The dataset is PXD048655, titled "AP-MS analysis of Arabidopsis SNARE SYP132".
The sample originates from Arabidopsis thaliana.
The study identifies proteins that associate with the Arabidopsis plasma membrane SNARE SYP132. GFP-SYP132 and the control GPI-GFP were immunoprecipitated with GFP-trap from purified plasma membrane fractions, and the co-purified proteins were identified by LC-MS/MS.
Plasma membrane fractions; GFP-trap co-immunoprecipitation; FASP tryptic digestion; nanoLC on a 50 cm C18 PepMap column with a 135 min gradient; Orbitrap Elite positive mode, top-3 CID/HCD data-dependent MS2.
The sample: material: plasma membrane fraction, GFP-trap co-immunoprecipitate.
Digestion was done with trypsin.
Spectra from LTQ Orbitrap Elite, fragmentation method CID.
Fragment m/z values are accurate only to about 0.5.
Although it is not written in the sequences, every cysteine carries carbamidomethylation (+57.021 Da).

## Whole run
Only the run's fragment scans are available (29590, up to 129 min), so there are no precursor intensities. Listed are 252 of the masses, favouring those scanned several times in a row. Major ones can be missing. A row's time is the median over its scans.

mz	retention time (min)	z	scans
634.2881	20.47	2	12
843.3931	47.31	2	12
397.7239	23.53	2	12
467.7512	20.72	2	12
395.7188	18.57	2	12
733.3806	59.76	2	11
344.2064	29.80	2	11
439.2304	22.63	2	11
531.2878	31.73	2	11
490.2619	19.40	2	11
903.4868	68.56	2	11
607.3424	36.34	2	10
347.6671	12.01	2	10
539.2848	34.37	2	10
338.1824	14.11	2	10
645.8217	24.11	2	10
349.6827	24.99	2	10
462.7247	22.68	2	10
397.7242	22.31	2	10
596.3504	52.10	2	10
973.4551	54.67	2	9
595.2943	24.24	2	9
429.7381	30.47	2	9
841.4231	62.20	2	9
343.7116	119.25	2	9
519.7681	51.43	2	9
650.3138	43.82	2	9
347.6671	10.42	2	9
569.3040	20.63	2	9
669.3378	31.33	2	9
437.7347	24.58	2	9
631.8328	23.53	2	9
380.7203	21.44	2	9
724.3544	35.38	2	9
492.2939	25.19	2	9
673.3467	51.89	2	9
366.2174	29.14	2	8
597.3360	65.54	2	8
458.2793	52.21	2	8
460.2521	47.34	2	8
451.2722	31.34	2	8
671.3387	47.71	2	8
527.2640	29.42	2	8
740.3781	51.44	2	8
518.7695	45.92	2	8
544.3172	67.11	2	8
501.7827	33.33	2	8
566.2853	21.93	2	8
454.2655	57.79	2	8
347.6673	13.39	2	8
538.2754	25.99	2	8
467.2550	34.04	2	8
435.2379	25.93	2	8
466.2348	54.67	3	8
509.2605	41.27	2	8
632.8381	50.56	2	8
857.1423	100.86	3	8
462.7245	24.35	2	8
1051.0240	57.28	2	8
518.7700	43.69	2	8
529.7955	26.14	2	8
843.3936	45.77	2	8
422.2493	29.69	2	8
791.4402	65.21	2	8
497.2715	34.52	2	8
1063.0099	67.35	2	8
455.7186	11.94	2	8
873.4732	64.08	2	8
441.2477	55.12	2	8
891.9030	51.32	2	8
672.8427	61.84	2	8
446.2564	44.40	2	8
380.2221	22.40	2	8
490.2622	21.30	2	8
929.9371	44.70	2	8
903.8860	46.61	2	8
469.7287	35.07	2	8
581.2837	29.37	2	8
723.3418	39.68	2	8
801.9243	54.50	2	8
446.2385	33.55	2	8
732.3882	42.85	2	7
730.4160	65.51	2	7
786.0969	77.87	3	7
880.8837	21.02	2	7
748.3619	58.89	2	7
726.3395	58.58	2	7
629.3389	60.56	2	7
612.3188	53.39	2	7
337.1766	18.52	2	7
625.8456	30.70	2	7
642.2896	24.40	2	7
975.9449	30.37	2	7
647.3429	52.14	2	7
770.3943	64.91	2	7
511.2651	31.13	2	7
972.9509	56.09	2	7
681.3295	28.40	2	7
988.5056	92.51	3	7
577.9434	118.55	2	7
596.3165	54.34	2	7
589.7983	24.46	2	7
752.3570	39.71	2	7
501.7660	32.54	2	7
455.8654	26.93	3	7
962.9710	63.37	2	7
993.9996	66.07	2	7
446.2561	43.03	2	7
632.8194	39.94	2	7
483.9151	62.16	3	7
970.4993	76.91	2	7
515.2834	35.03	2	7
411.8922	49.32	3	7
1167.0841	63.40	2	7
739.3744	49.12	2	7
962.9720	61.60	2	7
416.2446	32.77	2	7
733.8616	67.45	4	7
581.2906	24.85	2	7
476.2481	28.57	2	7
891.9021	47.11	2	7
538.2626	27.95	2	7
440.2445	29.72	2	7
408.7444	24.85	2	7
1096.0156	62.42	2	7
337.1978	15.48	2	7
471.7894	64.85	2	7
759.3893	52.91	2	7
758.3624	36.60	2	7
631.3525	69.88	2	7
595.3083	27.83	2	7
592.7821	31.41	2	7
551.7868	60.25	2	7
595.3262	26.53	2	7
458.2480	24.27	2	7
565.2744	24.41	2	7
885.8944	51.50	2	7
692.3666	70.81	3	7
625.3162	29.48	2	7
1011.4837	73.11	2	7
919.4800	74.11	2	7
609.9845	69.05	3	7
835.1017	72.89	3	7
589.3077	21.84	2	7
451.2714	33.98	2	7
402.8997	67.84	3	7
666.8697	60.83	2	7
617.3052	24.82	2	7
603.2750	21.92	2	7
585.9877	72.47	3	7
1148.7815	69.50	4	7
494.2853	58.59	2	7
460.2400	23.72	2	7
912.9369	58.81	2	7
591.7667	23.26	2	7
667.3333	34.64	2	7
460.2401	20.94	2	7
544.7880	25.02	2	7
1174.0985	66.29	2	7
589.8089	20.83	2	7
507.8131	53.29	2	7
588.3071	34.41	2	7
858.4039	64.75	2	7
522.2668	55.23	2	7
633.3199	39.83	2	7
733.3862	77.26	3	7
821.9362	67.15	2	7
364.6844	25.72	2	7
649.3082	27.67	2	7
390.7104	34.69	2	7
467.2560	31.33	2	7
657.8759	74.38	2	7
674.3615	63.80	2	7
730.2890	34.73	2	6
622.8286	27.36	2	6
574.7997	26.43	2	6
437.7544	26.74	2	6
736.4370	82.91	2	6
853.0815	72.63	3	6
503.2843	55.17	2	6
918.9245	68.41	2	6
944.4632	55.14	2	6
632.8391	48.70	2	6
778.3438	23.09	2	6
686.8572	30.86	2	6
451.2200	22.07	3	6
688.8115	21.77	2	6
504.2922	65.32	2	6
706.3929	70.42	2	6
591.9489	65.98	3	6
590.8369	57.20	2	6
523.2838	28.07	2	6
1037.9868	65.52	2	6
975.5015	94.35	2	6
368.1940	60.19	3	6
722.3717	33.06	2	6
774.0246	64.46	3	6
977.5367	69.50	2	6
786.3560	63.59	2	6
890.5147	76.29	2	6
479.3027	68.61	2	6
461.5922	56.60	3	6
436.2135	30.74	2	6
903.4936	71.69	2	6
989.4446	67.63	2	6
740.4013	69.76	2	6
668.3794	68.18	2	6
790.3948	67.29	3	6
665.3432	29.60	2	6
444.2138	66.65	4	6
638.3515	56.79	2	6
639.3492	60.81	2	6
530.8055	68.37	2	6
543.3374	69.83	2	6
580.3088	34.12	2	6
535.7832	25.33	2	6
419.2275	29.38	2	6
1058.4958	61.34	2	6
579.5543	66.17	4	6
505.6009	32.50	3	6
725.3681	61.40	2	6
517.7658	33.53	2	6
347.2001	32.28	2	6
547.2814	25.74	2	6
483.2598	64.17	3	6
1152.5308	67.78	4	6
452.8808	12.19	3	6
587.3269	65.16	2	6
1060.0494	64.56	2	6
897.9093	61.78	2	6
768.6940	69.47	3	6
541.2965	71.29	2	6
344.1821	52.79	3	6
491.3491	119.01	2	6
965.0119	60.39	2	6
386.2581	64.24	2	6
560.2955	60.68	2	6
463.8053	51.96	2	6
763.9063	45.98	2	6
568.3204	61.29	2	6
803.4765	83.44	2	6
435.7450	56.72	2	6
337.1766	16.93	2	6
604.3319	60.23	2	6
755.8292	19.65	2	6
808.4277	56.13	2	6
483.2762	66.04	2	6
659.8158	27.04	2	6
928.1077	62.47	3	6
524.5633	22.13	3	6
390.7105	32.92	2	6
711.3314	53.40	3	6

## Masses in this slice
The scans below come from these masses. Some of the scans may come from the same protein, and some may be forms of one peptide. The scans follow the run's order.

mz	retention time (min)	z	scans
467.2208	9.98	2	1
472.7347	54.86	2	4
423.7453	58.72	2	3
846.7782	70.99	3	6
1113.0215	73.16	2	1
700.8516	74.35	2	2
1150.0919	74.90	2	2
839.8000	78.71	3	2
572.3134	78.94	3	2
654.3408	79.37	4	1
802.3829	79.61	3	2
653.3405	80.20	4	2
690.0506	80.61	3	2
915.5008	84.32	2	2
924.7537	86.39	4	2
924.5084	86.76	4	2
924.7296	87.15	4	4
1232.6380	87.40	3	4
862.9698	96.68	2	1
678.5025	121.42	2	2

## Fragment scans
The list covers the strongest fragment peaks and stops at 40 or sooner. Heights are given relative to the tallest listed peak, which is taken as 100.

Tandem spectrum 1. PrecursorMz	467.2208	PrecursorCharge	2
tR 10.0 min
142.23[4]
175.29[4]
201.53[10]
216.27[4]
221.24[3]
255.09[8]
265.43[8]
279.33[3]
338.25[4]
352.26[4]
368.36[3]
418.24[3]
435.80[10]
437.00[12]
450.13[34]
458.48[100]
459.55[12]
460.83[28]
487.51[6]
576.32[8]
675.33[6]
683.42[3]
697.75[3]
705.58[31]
Top hit: no confident match

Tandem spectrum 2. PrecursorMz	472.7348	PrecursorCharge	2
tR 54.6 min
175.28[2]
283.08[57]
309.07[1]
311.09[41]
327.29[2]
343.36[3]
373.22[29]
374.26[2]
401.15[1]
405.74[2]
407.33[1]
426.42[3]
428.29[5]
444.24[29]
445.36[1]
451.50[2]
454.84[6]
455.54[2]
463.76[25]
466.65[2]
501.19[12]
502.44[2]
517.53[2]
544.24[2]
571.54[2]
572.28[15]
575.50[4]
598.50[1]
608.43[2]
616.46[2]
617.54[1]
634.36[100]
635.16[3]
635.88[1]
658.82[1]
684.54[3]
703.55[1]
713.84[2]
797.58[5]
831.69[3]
Top hit: no peptide assigned

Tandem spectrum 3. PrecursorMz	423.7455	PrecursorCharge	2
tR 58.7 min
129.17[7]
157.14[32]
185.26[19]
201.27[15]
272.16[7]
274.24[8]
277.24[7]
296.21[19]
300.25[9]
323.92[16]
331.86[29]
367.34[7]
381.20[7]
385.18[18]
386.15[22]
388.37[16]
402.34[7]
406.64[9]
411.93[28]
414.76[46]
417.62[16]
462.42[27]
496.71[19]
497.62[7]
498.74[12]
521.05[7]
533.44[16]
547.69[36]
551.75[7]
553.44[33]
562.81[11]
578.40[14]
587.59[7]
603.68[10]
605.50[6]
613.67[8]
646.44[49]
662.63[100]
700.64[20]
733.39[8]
Top hit: LSIAW[+3.9949]PR
Match probability: 90%
Alternative assignments: -
Source protein: Beta-D-glucopyranosyl abscisate beta-glucosidase (BGLU18, Q9SE50) (or a close relative)
Assigned peaks: 157.14: y1-H2O; 201.27: b2; 272.16: y2; 323.92: y5(2+); 414.76: p-H2O(2+); 462.42: y3; 533.44: y4; 646.44: y5; 733.39: y6

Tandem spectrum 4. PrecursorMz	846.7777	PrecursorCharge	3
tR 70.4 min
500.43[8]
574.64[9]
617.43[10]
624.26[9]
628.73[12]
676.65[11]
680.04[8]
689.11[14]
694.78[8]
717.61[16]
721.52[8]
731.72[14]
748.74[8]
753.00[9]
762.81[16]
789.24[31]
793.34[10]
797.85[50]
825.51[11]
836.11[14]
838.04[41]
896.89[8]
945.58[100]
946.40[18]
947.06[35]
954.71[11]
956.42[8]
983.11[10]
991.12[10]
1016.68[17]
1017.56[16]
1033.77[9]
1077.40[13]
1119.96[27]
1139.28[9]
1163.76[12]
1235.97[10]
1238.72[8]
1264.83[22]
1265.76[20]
Top hit: VETGMIKPGM[+31.9898]VVTFAPTGLTTEVK
Match probability: 35%
Alternative assignments: -
Source protein: Elongation factor 1-alpha 1 (A1, P0DH99), if the peptide is right
Assigned peaks: 500.43: b5-H2O; 753.00: b14-H2O(2+); 797.85: b15(2+); 896.89: b17(2+); 945.58: y9; 946.40: y9 iso1; 954.71: y18(2+); 1016.68: y10; 1163.76: y11; 1264.83: y12; 1265.76: y12 iso1

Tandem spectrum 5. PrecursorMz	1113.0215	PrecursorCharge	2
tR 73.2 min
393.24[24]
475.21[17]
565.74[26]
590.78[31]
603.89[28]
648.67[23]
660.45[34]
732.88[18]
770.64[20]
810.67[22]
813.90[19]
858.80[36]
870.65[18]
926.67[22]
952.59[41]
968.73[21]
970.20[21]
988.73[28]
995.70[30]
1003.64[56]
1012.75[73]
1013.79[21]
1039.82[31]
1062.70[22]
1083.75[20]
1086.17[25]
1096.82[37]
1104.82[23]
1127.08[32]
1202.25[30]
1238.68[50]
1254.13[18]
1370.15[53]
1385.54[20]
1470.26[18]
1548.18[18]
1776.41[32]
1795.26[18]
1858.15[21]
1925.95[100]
Top hit: not identified

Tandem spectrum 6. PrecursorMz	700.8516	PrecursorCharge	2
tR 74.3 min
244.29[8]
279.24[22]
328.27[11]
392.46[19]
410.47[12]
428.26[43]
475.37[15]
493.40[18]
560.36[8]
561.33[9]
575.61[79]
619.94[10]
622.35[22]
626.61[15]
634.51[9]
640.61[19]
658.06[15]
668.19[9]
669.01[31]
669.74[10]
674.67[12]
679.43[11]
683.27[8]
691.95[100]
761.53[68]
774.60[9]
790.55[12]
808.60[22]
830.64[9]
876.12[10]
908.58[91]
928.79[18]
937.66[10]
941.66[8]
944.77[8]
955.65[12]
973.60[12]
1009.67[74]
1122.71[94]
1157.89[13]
Top hit: MM[+15.9949]LTFSVFPSPK
Match probability: 55%
Alternative assignments: M[+15.9949]MLTFSVFPSPK (40%)
Localization is not certain.
Source protein: Tubulin beta-3 chain (TUBB3, Q9ASR0) (or a close relative)
Assigned peaks for the first candidate: 244.29: y2; 279.24: b2; 392.46: b3; 410.47: y4-H2O; 428.26: y4; 475.37: b4-H2O; 493.40: b4; 575.61: y5; 622.35: b5-H2O; 626.61: y11-H2O(2+); 640.61: b5; 674.67: y6; 691.95: p-H2O(2+); 761.53: y7; 808.60: b7-H2O; 908.58: y8; 955.65: b8-H2O; 973.60: b8; 1009.67: y9; 1122.71: y10; 1157.89: b10

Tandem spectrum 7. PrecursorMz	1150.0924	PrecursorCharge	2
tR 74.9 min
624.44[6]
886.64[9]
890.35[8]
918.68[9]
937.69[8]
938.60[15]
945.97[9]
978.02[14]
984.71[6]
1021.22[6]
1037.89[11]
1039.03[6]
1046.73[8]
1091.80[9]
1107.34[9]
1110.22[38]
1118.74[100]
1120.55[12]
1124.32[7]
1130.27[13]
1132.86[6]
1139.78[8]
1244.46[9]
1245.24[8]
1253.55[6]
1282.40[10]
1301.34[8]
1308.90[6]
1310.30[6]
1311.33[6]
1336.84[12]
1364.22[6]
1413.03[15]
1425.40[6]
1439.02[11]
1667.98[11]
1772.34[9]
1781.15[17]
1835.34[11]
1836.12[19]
Top hit: unassigned

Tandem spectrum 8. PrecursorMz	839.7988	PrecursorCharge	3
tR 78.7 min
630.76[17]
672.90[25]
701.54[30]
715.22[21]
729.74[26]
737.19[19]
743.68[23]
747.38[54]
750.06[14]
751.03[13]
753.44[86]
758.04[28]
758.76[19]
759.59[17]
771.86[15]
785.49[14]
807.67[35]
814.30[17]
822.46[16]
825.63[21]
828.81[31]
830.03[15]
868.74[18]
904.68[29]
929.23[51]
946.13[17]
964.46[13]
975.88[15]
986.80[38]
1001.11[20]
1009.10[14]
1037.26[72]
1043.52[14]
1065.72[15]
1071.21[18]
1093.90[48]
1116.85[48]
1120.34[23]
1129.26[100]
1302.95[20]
Top hit: FLALTDKDVLGEGDTAKLEIQIK
Match probability: 99%
Alternative assignments: -
Source protein: Endoplasmin homolog (HSP90-7, Q9STX5)
Assigned peaks: 630.76: y5; 672.90: y12(2+); 701.54: y13(2+); 743.68: y6; 753.44: y21(3+); 758.04: y14(2+); 807.67: y15(2+); 904.68: b8; 929.23: y17(2+); 986.80: y18(2+); 1009.10: b19(2+); 1037.26: y19(2+); 1065.72: b20(2+); 1093.90: y20(2+); 1116.85: b10; 1129.26: y21(2+); 1302.95: b12

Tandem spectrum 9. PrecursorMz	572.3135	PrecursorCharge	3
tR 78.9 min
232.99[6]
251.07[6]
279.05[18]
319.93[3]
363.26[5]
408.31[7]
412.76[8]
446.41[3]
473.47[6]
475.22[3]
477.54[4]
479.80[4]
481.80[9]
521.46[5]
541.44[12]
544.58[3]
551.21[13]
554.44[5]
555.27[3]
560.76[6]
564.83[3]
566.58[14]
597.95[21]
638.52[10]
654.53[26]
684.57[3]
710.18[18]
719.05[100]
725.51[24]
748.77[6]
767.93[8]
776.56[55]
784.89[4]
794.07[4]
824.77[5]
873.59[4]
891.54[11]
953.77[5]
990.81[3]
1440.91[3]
Top hit: YDEIIKEVSSYLKK
Match probability: 99%
Alternative assignments: -
Source protein: Elongation factor 1-alpha 1 (A1, P0DH99)
Assigned peaks: 251.07: a2; 279.05: b2; 319.93: y5(2+); 363.26: y6(2+); 408.31: b3; 412.76: y7(2+); 446.41: b7(2+); 477.54: y8(2+); 479.80: y12(3+); 521.46: b4; 541.44: y9(2+); 551.21: y4; 566.58: p-H2O(3+); 597.95: y10(2+); 638.52: y5; 654.53: y11(2+); 710.18: y12-H2O(2+); 719.05: y12(2+); 725.51: y6; 776.56: y13(2+); 784.89: b13(2+); 824.77: y7; 873.59: b7-H2O; 891.54: b7; 953.77: y8; 990.81: b8; 1440.91: b12

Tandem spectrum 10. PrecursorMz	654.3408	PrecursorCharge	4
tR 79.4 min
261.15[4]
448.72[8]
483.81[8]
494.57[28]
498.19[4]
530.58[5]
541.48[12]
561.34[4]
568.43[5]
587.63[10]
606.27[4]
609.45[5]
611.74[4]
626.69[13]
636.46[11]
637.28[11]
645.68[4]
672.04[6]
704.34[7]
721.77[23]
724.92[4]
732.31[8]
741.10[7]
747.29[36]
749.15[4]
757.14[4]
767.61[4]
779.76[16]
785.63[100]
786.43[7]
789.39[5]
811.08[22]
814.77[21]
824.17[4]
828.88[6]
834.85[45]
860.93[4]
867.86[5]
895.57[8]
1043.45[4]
Top hit: LFDERPHVSAW[+3.9949]VADITSRPSAQK
Match probability: 85%
Alternative assignments: -
Source protein: Glutathione S-transferase F6 (GSTF6, P42760)
Assigned peaks: 261.15: b2; 494.57: y9(2+); 541.48: b9(2+); 587.63: y11(2+); 672.04: b11(2+); 721.77: b12(2+); 747.29: y20(3+); 767.61: y14(2+); 779.76: y21-H2O(3+) or y21-NH3(3+); 785.63: y21(3+); 811.08: y15(2+); 814.77: b14(2+); 834.85: y22(3+); 895.57: b7

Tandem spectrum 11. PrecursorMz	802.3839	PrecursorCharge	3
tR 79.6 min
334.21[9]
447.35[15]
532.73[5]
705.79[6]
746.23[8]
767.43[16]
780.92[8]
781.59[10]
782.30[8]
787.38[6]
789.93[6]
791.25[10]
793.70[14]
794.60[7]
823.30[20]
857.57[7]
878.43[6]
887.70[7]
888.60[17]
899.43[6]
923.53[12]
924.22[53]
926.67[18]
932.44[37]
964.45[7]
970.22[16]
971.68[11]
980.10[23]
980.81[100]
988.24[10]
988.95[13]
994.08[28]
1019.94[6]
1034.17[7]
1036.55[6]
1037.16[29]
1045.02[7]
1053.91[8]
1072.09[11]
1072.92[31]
Top hit: DM[+15.9949]AIIAMGIEIESHEFDPVGSK
Match probability: 90%
Alternative assignments: -
Source protein: Glutathione S-transferase F6 (GSTF6, P42760)
Assigned peaks: 334.21: b3; 447.35: b4; 878.43: y8; 923.53: y17(2+); 932.44: b9; 980.10: y18(2+); 1036.55: y19(2+); 1072.09: y20(2+)

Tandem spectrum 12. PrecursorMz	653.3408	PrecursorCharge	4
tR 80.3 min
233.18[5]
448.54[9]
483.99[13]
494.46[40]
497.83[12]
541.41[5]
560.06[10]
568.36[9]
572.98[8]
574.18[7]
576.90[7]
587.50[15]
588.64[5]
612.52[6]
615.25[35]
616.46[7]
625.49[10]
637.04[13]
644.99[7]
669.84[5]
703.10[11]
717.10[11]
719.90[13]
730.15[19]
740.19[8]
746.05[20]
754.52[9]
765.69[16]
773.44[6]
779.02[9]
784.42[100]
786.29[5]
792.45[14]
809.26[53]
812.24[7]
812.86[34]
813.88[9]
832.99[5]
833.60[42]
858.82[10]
Relative to scan 10, this peptide measures about 4.00 Da lighter. Recurring here: scan 10's b9(2+), y9(2+) and y11(2+). Shifted by that mass, divided by the ion's charge: scan 10's b11(2+) to 669.84, b14(2+) to 812.86, y14(2+) to 765.69, y15(2+) to 809.26, y21(3+) to 784.42.
Top hit: LFDERPHVSAWVADITSRPSAQK
Match probability: 99%
Alternative assignments: -
Source protein: Glutathione S-transferase F6 (GSTF6, P42760)
Assigned peaks: 233.18: a2; 448.54: b7(2+); 494.46: y9(2+); 497.83: b8(2+) or b13-H2O(3+); 541.41: b9(2+); 572.98: y16(3+); 576.90: b10(2+); 587.50: y11(2+); 637.04: y12(2+); 669.84: b11(2+); 703.10: y19(3+); 730.15: y13(2+); 746.05: b13-H2O(2+) or y20(3+); 765.69: y14(2+); 773.44: y7; 784.42: y21(3+); 809.26: y15(2+); 812.86: b14(2+); 858.82: y16(2+)

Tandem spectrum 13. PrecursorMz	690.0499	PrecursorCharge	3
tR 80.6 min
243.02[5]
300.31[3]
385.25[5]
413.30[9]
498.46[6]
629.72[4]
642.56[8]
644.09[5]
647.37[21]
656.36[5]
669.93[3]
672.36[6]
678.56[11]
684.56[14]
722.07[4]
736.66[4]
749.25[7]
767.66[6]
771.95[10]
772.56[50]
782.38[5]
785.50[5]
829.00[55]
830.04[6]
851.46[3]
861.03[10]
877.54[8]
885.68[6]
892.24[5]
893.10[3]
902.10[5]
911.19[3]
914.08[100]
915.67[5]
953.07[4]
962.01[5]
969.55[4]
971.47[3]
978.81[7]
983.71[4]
Top hit: GDIVLNVASNGIASLLLEGGR
Match probability: 70%
Alternative assignments: -
Source protein: ATP-dependent DNA helicase (T14K23_130, Q9M3F4), if the peptide is right
Assigned peaks: 385.25: b4; 498.46: b5; 644.09: y13(2+); 647.37: b14-H2O(2+); 656.36: b14(2+); 782.38: b8; 851.46: b9-H2O; 892.24: y18(2+); 915.67: y9; 983.71: b10

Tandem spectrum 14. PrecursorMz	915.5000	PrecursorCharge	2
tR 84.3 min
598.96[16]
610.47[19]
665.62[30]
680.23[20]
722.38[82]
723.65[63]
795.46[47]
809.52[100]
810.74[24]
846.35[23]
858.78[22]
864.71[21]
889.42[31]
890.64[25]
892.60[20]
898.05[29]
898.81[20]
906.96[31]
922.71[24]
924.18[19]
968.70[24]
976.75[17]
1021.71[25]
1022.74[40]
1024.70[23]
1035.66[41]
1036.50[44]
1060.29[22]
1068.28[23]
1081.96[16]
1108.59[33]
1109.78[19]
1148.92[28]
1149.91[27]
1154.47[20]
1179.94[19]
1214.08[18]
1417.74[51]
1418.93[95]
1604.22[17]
Top hit: NLANPTALLLSGVM[+15.9949]MLR
Match probability: 55%
Alternative assignments: NLANPTALLLSGVMM[+15.9949]LR (40%)
Localization is not certain.
Source protein: Isocitrate dehydrogenase [NAD] catalytic subunit 5, mitochondrial (IDH5, Q945K7) (or a close relative)
Assigned peaks for the first candidate: 610.47: y11(2+); 665.62: y5; 722.38: y6; 795.46: b8; 809.52: y7; 858.78: y16(2+); 906.96: p-H2O(2+); 922.71: y8; 1021.71: b10; 1035.66: y9; 1108.59: b11; 1109.78: b11 iso1; 1148.92: y10; 1417.74: y13

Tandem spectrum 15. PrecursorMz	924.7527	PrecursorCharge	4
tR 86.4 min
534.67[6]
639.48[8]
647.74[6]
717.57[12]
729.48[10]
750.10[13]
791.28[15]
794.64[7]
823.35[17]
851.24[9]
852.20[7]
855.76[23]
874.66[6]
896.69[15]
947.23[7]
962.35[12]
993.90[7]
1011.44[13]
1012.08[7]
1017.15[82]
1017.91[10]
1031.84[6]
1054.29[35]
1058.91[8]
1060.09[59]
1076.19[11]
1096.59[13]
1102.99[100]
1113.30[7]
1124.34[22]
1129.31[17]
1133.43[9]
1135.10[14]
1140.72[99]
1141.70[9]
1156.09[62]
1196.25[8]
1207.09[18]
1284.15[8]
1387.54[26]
Top hit: IYIEQFEPDVSKHDVDAQIALKPLIDLALSVSK isolated at M+1
Match probability: 45%
Alternative assignments: IYIEQFEPDVSKHDVDAQ[+0.9840]IALKPLIDLALSVSK (40%)
Deamidation and a 13C precursor both add about 1 Da.
Source protein: Phosphoglucomutase, chloroplastic (PGMP, Q9SCY0)
Assigned peaks for the first candidate: 639.48: b16(3+); 717.57: y7; 791.28: y15(2+); 794.64: b6; 1017.15: y28(3+); 1058.91: y10; 1102.99: y30(3+); 1140.72: y31(3+); 1156.09: y11; 1207.09: b21(2+)

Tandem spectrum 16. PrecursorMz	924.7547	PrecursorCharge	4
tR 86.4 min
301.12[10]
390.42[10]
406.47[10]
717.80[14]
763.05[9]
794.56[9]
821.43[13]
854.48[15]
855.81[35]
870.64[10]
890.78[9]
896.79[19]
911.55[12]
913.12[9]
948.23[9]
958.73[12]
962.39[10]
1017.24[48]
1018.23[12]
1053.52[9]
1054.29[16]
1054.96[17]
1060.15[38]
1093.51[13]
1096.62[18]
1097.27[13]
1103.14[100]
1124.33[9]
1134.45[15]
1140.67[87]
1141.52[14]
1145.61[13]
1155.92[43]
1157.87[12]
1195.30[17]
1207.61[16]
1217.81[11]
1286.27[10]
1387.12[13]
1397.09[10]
Top hit: IYIEQFEPDVSKHDVDAQIALKPLIDLALSVSK isolated at M+1
Match probability: 90%
Alternative assignments: -
Source protein: Phosphoglucomutase, chloroplastic (PGMP, Q9SCY0)
Assigned peaks: 390.42: b3; 794.56: b6; 821.43: y23(3+); 854.48: y24(3+); 890.78: y17(2+); 948.23: y18(2+); 958.73: b16(2+); 1017.24: y28(3+); 1054.96: y20(2+) or b28(3+); 1140.67: y31(3+); 1155.92: y11; 1387.12: y26(2+); 1397.09: y13

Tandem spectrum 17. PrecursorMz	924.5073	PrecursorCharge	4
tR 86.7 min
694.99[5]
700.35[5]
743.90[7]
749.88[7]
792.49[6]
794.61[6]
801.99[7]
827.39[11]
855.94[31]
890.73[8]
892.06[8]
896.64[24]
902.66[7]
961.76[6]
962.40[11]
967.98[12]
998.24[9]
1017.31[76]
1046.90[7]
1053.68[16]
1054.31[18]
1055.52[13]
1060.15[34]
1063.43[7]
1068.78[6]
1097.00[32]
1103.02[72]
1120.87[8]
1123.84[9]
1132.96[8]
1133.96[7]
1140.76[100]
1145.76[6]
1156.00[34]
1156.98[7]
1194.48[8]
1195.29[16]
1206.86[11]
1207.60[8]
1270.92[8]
Top hit: IYIEQFEPDVSKHDVDAQIALKPLIDLALSVSK
Match probability: 90%
Alternative assignments: -
Source protein: Phosphoglucomutase, chloroplastic (PGMP, Q9SCY0)
Assigned peaks: 890.73: y17(2+); 967.98: y27(3+); 1017.31: y28(3+); 1103.02: y30(3+); 1123.84: y21(2+); 1156.00: y11; 1156.98: y11 iso1; 1206.86: b21(2+); 1270.92: b22(2+)

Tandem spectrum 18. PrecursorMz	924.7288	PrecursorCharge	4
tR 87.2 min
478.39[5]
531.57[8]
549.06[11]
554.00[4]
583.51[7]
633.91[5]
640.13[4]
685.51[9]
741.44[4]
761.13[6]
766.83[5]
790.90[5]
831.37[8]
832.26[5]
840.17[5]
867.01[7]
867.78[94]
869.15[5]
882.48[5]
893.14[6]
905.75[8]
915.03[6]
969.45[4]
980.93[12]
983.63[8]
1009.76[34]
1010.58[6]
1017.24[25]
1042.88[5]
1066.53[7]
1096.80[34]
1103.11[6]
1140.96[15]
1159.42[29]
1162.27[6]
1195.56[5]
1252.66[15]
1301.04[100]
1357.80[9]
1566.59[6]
Top hit: IVSDRNPSNLPWGELGIDLVIEGTGVFVDRDGAGK
Match probability: 90%
Alternative assignments: -
Source protein: Glyceraldehyde-3-phosphate dehydrogenase GAPA2, chloroplastic (GAPA2, Q9LPW0)
Assigned peaks: 549.06: b10(2+); 640.13: y13(2+); 685.51: b6; 761.13: y15(2+); 840.17: b15(2+); 867.01: y17(2+); 980.93: y19(2+); 983.63: b9; 1009.76: y20(2+); 1042.88: y30(3+); 1066.53: y21(2+); 1096.80: b10; 1159.42: y23(2+); 1162.27: y33(3+); 1301.04: y25(2+)

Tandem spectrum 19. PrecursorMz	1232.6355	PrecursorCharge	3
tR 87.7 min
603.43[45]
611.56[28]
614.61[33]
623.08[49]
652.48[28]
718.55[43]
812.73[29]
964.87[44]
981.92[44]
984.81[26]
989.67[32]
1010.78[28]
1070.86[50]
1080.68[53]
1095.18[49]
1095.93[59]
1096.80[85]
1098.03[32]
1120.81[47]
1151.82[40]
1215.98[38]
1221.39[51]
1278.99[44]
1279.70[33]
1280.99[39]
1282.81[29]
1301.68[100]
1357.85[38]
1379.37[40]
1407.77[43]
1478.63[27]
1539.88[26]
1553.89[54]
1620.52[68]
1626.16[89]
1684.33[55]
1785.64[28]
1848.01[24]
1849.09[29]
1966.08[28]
Top hit: IVSDRNPSNLPWGELGIDLVIEGTGVFVDRDGAGK
Match probability: 90%
Alternative assignments: -
Source protein: Glyceraldehyde-3-phosphate dehydrogenase GAPA2, chloroplastic (GAPA2, Q9LPW0)
Assigned peaks: 603.43: y6; 611.56: y12(2+); 718.55: y7; 964.87: y9; 1096.80: b10; 1120.81: y11; 1278.99: y13; 1407.77: y14; 1848.01: y18

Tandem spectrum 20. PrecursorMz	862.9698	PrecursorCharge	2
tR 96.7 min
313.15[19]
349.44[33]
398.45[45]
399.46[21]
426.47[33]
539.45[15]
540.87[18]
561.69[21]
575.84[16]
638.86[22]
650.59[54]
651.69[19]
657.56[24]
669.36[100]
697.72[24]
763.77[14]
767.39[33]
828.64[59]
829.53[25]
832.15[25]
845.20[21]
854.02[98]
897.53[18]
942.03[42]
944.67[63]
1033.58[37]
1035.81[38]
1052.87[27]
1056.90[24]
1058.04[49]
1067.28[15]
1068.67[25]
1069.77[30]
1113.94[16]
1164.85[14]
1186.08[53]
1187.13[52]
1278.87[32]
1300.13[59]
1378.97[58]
Top hit: LKALIN[+0.9840]SSEVMLFMK
Match probability: 35%
Alternative assignments: -
Source protein: Monothiol glutaredoxin-S17 (GRXS17, Q9ZPH2), if the peptide is right
Assigned peaks: 313.15: b3; 398.45: a4; 426.47: b4; 539.45: b5; 650.59: y11(2+); 669.36: y5; 828.64: b8; 829.53: b8 iso1; 854.02: p-H2O(2+); 897.53: y7; 1056.90: b10

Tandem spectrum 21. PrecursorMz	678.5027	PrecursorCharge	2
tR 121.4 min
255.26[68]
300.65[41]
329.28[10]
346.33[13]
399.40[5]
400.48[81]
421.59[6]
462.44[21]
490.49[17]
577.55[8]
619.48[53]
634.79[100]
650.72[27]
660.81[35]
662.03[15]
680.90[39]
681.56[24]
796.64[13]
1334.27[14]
Top hit: no confident match

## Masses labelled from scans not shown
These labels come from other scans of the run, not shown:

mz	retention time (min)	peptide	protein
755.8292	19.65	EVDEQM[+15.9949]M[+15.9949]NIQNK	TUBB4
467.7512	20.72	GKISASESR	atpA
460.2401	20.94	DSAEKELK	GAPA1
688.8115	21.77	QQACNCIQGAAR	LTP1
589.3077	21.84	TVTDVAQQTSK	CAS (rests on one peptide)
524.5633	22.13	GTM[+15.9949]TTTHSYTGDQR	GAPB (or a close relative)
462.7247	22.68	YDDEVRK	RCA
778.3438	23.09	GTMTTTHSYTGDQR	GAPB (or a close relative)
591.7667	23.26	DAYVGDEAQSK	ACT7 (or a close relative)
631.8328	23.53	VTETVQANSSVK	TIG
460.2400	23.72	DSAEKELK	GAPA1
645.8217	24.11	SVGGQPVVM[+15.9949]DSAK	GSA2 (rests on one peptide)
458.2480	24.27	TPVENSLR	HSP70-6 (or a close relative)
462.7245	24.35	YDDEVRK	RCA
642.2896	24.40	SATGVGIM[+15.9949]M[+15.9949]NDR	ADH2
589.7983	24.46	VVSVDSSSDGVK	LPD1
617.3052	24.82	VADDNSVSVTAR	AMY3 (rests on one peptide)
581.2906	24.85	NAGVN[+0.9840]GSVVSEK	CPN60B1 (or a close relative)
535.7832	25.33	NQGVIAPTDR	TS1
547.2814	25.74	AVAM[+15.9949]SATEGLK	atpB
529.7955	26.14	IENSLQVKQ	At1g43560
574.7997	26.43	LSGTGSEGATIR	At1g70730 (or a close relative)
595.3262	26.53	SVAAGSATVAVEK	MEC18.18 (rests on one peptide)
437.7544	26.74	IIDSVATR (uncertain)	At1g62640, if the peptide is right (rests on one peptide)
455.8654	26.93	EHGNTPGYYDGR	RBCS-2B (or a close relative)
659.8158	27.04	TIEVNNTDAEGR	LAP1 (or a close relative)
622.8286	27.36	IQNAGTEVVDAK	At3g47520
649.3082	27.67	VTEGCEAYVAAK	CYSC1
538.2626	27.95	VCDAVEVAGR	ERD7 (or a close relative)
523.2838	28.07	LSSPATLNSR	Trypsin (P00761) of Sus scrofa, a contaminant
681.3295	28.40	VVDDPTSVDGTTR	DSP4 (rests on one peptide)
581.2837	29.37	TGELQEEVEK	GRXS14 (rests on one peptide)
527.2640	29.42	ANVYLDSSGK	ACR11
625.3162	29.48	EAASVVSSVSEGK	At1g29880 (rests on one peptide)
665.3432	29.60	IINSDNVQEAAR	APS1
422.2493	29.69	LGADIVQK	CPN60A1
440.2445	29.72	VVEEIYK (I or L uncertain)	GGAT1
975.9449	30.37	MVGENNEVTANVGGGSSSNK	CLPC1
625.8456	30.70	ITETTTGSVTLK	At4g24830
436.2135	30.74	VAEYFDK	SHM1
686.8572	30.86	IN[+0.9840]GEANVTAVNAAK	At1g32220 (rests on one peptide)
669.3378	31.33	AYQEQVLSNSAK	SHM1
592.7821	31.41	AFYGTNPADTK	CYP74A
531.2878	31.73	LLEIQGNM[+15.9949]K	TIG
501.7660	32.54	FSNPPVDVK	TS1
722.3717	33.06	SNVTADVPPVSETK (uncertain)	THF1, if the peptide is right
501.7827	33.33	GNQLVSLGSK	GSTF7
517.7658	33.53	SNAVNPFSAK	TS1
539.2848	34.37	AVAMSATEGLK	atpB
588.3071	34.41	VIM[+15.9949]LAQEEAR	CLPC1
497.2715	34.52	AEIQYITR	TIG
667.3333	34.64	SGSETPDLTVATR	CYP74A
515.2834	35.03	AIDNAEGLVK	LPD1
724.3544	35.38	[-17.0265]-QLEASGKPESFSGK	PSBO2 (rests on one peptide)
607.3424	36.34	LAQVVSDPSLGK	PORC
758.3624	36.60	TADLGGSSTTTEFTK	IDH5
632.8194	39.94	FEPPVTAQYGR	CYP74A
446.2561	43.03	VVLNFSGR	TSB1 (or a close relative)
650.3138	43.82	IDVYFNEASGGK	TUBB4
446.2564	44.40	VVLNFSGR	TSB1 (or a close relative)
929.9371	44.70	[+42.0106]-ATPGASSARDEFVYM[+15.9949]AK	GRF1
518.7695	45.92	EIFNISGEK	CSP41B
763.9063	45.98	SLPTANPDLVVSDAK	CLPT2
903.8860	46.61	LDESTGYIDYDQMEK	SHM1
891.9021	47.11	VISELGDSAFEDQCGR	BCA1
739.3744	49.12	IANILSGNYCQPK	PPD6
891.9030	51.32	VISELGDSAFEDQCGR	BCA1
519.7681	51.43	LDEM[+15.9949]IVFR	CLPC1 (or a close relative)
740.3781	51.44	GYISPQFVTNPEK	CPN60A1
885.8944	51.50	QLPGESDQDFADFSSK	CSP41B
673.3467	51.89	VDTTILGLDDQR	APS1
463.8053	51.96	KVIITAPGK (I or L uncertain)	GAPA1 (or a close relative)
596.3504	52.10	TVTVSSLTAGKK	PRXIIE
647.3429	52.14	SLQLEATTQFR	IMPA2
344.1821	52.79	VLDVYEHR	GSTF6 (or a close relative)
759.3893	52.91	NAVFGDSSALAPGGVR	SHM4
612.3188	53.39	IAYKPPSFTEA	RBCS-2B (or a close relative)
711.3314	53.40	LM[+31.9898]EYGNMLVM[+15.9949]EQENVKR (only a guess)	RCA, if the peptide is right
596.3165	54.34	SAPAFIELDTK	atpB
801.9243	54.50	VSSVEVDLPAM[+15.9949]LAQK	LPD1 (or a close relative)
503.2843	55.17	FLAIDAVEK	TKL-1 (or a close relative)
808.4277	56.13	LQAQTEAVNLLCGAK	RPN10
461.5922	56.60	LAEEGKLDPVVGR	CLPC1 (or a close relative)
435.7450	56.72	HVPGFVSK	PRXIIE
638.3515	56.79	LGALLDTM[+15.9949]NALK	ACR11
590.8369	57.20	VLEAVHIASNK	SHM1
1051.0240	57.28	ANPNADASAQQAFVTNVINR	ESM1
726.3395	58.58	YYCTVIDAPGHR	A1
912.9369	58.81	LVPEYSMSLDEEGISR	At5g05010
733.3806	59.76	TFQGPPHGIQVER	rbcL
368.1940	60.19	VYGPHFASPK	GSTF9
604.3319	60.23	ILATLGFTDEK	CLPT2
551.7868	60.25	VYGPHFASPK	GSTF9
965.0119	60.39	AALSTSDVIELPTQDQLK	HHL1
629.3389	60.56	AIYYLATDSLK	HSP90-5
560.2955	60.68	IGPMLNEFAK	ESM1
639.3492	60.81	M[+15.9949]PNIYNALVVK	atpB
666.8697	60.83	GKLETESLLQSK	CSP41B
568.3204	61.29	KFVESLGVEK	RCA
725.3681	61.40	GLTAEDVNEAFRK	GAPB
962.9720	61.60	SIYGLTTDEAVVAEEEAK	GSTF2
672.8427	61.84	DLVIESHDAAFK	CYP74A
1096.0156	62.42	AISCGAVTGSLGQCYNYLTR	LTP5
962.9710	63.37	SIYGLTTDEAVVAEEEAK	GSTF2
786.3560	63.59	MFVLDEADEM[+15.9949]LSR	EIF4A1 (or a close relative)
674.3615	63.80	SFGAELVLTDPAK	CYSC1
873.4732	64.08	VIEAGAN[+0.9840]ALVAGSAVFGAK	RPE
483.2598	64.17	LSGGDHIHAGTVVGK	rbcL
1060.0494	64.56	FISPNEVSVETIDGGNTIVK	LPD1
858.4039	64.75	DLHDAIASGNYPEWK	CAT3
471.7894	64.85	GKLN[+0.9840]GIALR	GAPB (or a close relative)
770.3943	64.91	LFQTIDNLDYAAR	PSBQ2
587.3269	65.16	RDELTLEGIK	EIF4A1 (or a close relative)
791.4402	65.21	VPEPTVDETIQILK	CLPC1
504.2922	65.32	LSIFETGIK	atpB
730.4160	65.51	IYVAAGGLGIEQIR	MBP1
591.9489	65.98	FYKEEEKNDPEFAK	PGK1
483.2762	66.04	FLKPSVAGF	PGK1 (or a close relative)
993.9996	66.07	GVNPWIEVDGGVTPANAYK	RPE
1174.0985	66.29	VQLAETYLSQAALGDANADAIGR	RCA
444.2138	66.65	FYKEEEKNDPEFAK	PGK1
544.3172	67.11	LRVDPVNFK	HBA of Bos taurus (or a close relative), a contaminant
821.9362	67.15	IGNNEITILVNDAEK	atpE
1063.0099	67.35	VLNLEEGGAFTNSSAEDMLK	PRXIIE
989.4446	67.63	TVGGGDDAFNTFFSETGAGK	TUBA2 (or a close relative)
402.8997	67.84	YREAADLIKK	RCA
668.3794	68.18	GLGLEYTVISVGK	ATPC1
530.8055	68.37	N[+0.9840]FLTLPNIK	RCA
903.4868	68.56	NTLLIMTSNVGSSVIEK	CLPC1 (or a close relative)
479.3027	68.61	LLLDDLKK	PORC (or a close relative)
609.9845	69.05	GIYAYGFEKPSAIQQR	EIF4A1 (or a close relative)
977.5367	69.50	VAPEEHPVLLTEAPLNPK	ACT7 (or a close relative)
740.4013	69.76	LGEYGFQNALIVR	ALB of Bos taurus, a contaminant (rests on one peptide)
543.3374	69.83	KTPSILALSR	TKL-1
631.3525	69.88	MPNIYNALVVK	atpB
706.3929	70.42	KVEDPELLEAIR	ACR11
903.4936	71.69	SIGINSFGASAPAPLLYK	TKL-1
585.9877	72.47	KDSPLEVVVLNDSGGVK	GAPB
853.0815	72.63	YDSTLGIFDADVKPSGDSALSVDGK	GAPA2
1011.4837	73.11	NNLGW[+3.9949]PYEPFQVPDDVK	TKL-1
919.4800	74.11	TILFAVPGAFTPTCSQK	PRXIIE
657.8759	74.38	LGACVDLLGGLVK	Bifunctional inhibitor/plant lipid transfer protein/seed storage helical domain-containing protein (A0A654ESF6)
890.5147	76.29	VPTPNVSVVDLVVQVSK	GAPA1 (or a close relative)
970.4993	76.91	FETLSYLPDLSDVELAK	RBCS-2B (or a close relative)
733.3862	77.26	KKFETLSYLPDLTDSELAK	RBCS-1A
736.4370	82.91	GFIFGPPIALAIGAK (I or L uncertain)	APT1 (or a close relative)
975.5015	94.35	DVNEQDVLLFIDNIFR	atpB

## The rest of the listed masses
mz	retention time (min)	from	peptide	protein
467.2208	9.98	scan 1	not assigned	-
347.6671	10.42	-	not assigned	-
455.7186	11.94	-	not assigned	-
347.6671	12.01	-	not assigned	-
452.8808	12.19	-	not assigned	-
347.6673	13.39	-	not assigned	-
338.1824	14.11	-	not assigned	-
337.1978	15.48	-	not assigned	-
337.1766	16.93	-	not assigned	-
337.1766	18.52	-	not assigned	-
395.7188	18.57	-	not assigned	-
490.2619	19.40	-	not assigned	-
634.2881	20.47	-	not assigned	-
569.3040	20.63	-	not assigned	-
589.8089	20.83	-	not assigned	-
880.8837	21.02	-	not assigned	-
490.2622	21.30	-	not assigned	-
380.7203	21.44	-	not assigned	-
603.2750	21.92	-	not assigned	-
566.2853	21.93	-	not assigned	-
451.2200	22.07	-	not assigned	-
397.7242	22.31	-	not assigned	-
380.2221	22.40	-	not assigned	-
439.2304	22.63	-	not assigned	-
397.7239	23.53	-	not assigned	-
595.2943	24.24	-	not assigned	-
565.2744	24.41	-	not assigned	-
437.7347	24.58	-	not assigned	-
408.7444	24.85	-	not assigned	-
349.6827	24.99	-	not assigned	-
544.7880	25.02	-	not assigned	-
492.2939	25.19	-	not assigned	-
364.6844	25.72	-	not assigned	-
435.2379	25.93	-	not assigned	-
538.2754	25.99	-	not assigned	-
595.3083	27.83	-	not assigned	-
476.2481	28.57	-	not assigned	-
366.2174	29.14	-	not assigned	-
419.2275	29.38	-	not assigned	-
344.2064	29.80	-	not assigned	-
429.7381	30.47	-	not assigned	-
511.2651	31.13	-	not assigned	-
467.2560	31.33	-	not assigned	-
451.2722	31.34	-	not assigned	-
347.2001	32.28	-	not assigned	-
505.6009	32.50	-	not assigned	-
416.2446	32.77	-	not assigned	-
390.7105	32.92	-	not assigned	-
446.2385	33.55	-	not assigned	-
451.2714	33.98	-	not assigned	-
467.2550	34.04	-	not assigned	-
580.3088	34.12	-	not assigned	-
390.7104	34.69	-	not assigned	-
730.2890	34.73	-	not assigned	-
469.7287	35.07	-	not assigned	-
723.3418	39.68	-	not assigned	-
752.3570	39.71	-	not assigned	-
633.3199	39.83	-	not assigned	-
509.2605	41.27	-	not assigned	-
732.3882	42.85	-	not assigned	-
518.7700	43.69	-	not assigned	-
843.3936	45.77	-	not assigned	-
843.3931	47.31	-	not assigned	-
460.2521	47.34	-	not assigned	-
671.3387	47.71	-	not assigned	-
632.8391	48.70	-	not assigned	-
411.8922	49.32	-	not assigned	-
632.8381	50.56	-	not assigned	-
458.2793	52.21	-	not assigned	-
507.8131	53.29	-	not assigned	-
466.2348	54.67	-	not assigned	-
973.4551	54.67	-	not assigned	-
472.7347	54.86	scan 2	not assigned	-
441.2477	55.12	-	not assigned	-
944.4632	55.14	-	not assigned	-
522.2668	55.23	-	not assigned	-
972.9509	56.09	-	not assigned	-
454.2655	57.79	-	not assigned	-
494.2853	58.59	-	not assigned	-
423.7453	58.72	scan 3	LSIAW[+3.9949]PR	BGLU18 (or a close relative)
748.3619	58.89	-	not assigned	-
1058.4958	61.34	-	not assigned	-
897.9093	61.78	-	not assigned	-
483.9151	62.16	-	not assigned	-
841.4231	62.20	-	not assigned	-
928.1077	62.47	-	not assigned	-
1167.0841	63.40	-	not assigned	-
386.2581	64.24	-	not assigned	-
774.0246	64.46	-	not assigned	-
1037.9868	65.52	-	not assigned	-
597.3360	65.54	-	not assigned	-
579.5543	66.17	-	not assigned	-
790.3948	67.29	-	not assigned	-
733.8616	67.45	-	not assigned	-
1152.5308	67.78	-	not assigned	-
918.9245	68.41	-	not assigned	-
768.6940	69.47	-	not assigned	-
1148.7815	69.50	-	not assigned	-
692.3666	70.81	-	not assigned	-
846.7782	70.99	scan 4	VETGMIKPGM[+31.9898]VVTFAPTGLTTEVK (only a guess)	A1, if the peptide is right
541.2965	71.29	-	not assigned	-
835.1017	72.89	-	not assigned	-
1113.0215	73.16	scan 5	not assigned	-
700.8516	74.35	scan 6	MM[+15.9949]LTFSVFPSPK (site uncertain)	TUBB3 (or a close relative)
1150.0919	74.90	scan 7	not assigned	-
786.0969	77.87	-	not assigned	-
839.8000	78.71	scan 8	FLALTDKDVLGEGDTAKLEIQIK	HSP90-7
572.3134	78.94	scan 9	YDEIIKEVSSYLKK	A1
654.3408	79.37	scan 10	LFDERPHVSAW[+3.9949]VADITSRPSAQK	GSTF6
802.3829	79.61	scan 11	DM[+15.9949]AIIAMGIEIESHEFDPVGSK	GSTF6
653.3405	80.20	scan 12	LFDERPHVSAWVADITSRPSAQK	GSTF6
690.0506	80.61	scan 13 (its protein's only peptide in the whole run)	GDIVLNVASNGIASLLLEGGR (uncertain)	ATP-dependent DNA helicase (Q9M3F4), if the peptide is right (rests on one peptide)
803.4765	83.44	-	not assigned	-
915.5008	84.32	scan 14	NLANPTALLLSGVM[+15.9949]MLR (site uncertain)	IDH5 (or a close relative)
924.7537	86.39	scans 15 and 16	IYIEQFEPDVSKHDVDAQIALKPLIDLALSVSK isolated at M+1	PGMP
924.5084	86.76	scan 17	IYIEQFEPDVSKHDVDAQIALKPLIDLALSVSK	PGMP
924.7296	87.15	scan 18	IVSDRNPSNLPWGELGIDLVIEGTGVFVDRDGAGK	GAPA2
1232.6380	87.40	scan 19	IVSDRNPSNLPWGELGIDLVIEGTGVFVDRDGAGK	GAPA2
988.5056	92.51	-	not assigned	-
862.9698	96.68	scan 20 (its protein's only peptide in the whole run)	LKALIN[+0.9840]SSEVMLFMK (only a guess)	GRXS17, if the peptide is right (rests on one peptide)
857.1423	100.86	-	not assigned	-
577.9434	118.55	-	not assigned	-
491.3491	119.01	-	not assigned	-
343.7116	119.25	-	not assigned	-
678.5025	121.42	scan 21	not assigned	-

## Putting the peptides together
- Scans 10, 11 and 12: 2 peptides of Glutathione S-transferase F6 (GSTF6, P42760). These scans cover residues 92-113 and 184-206 of its 208 residues.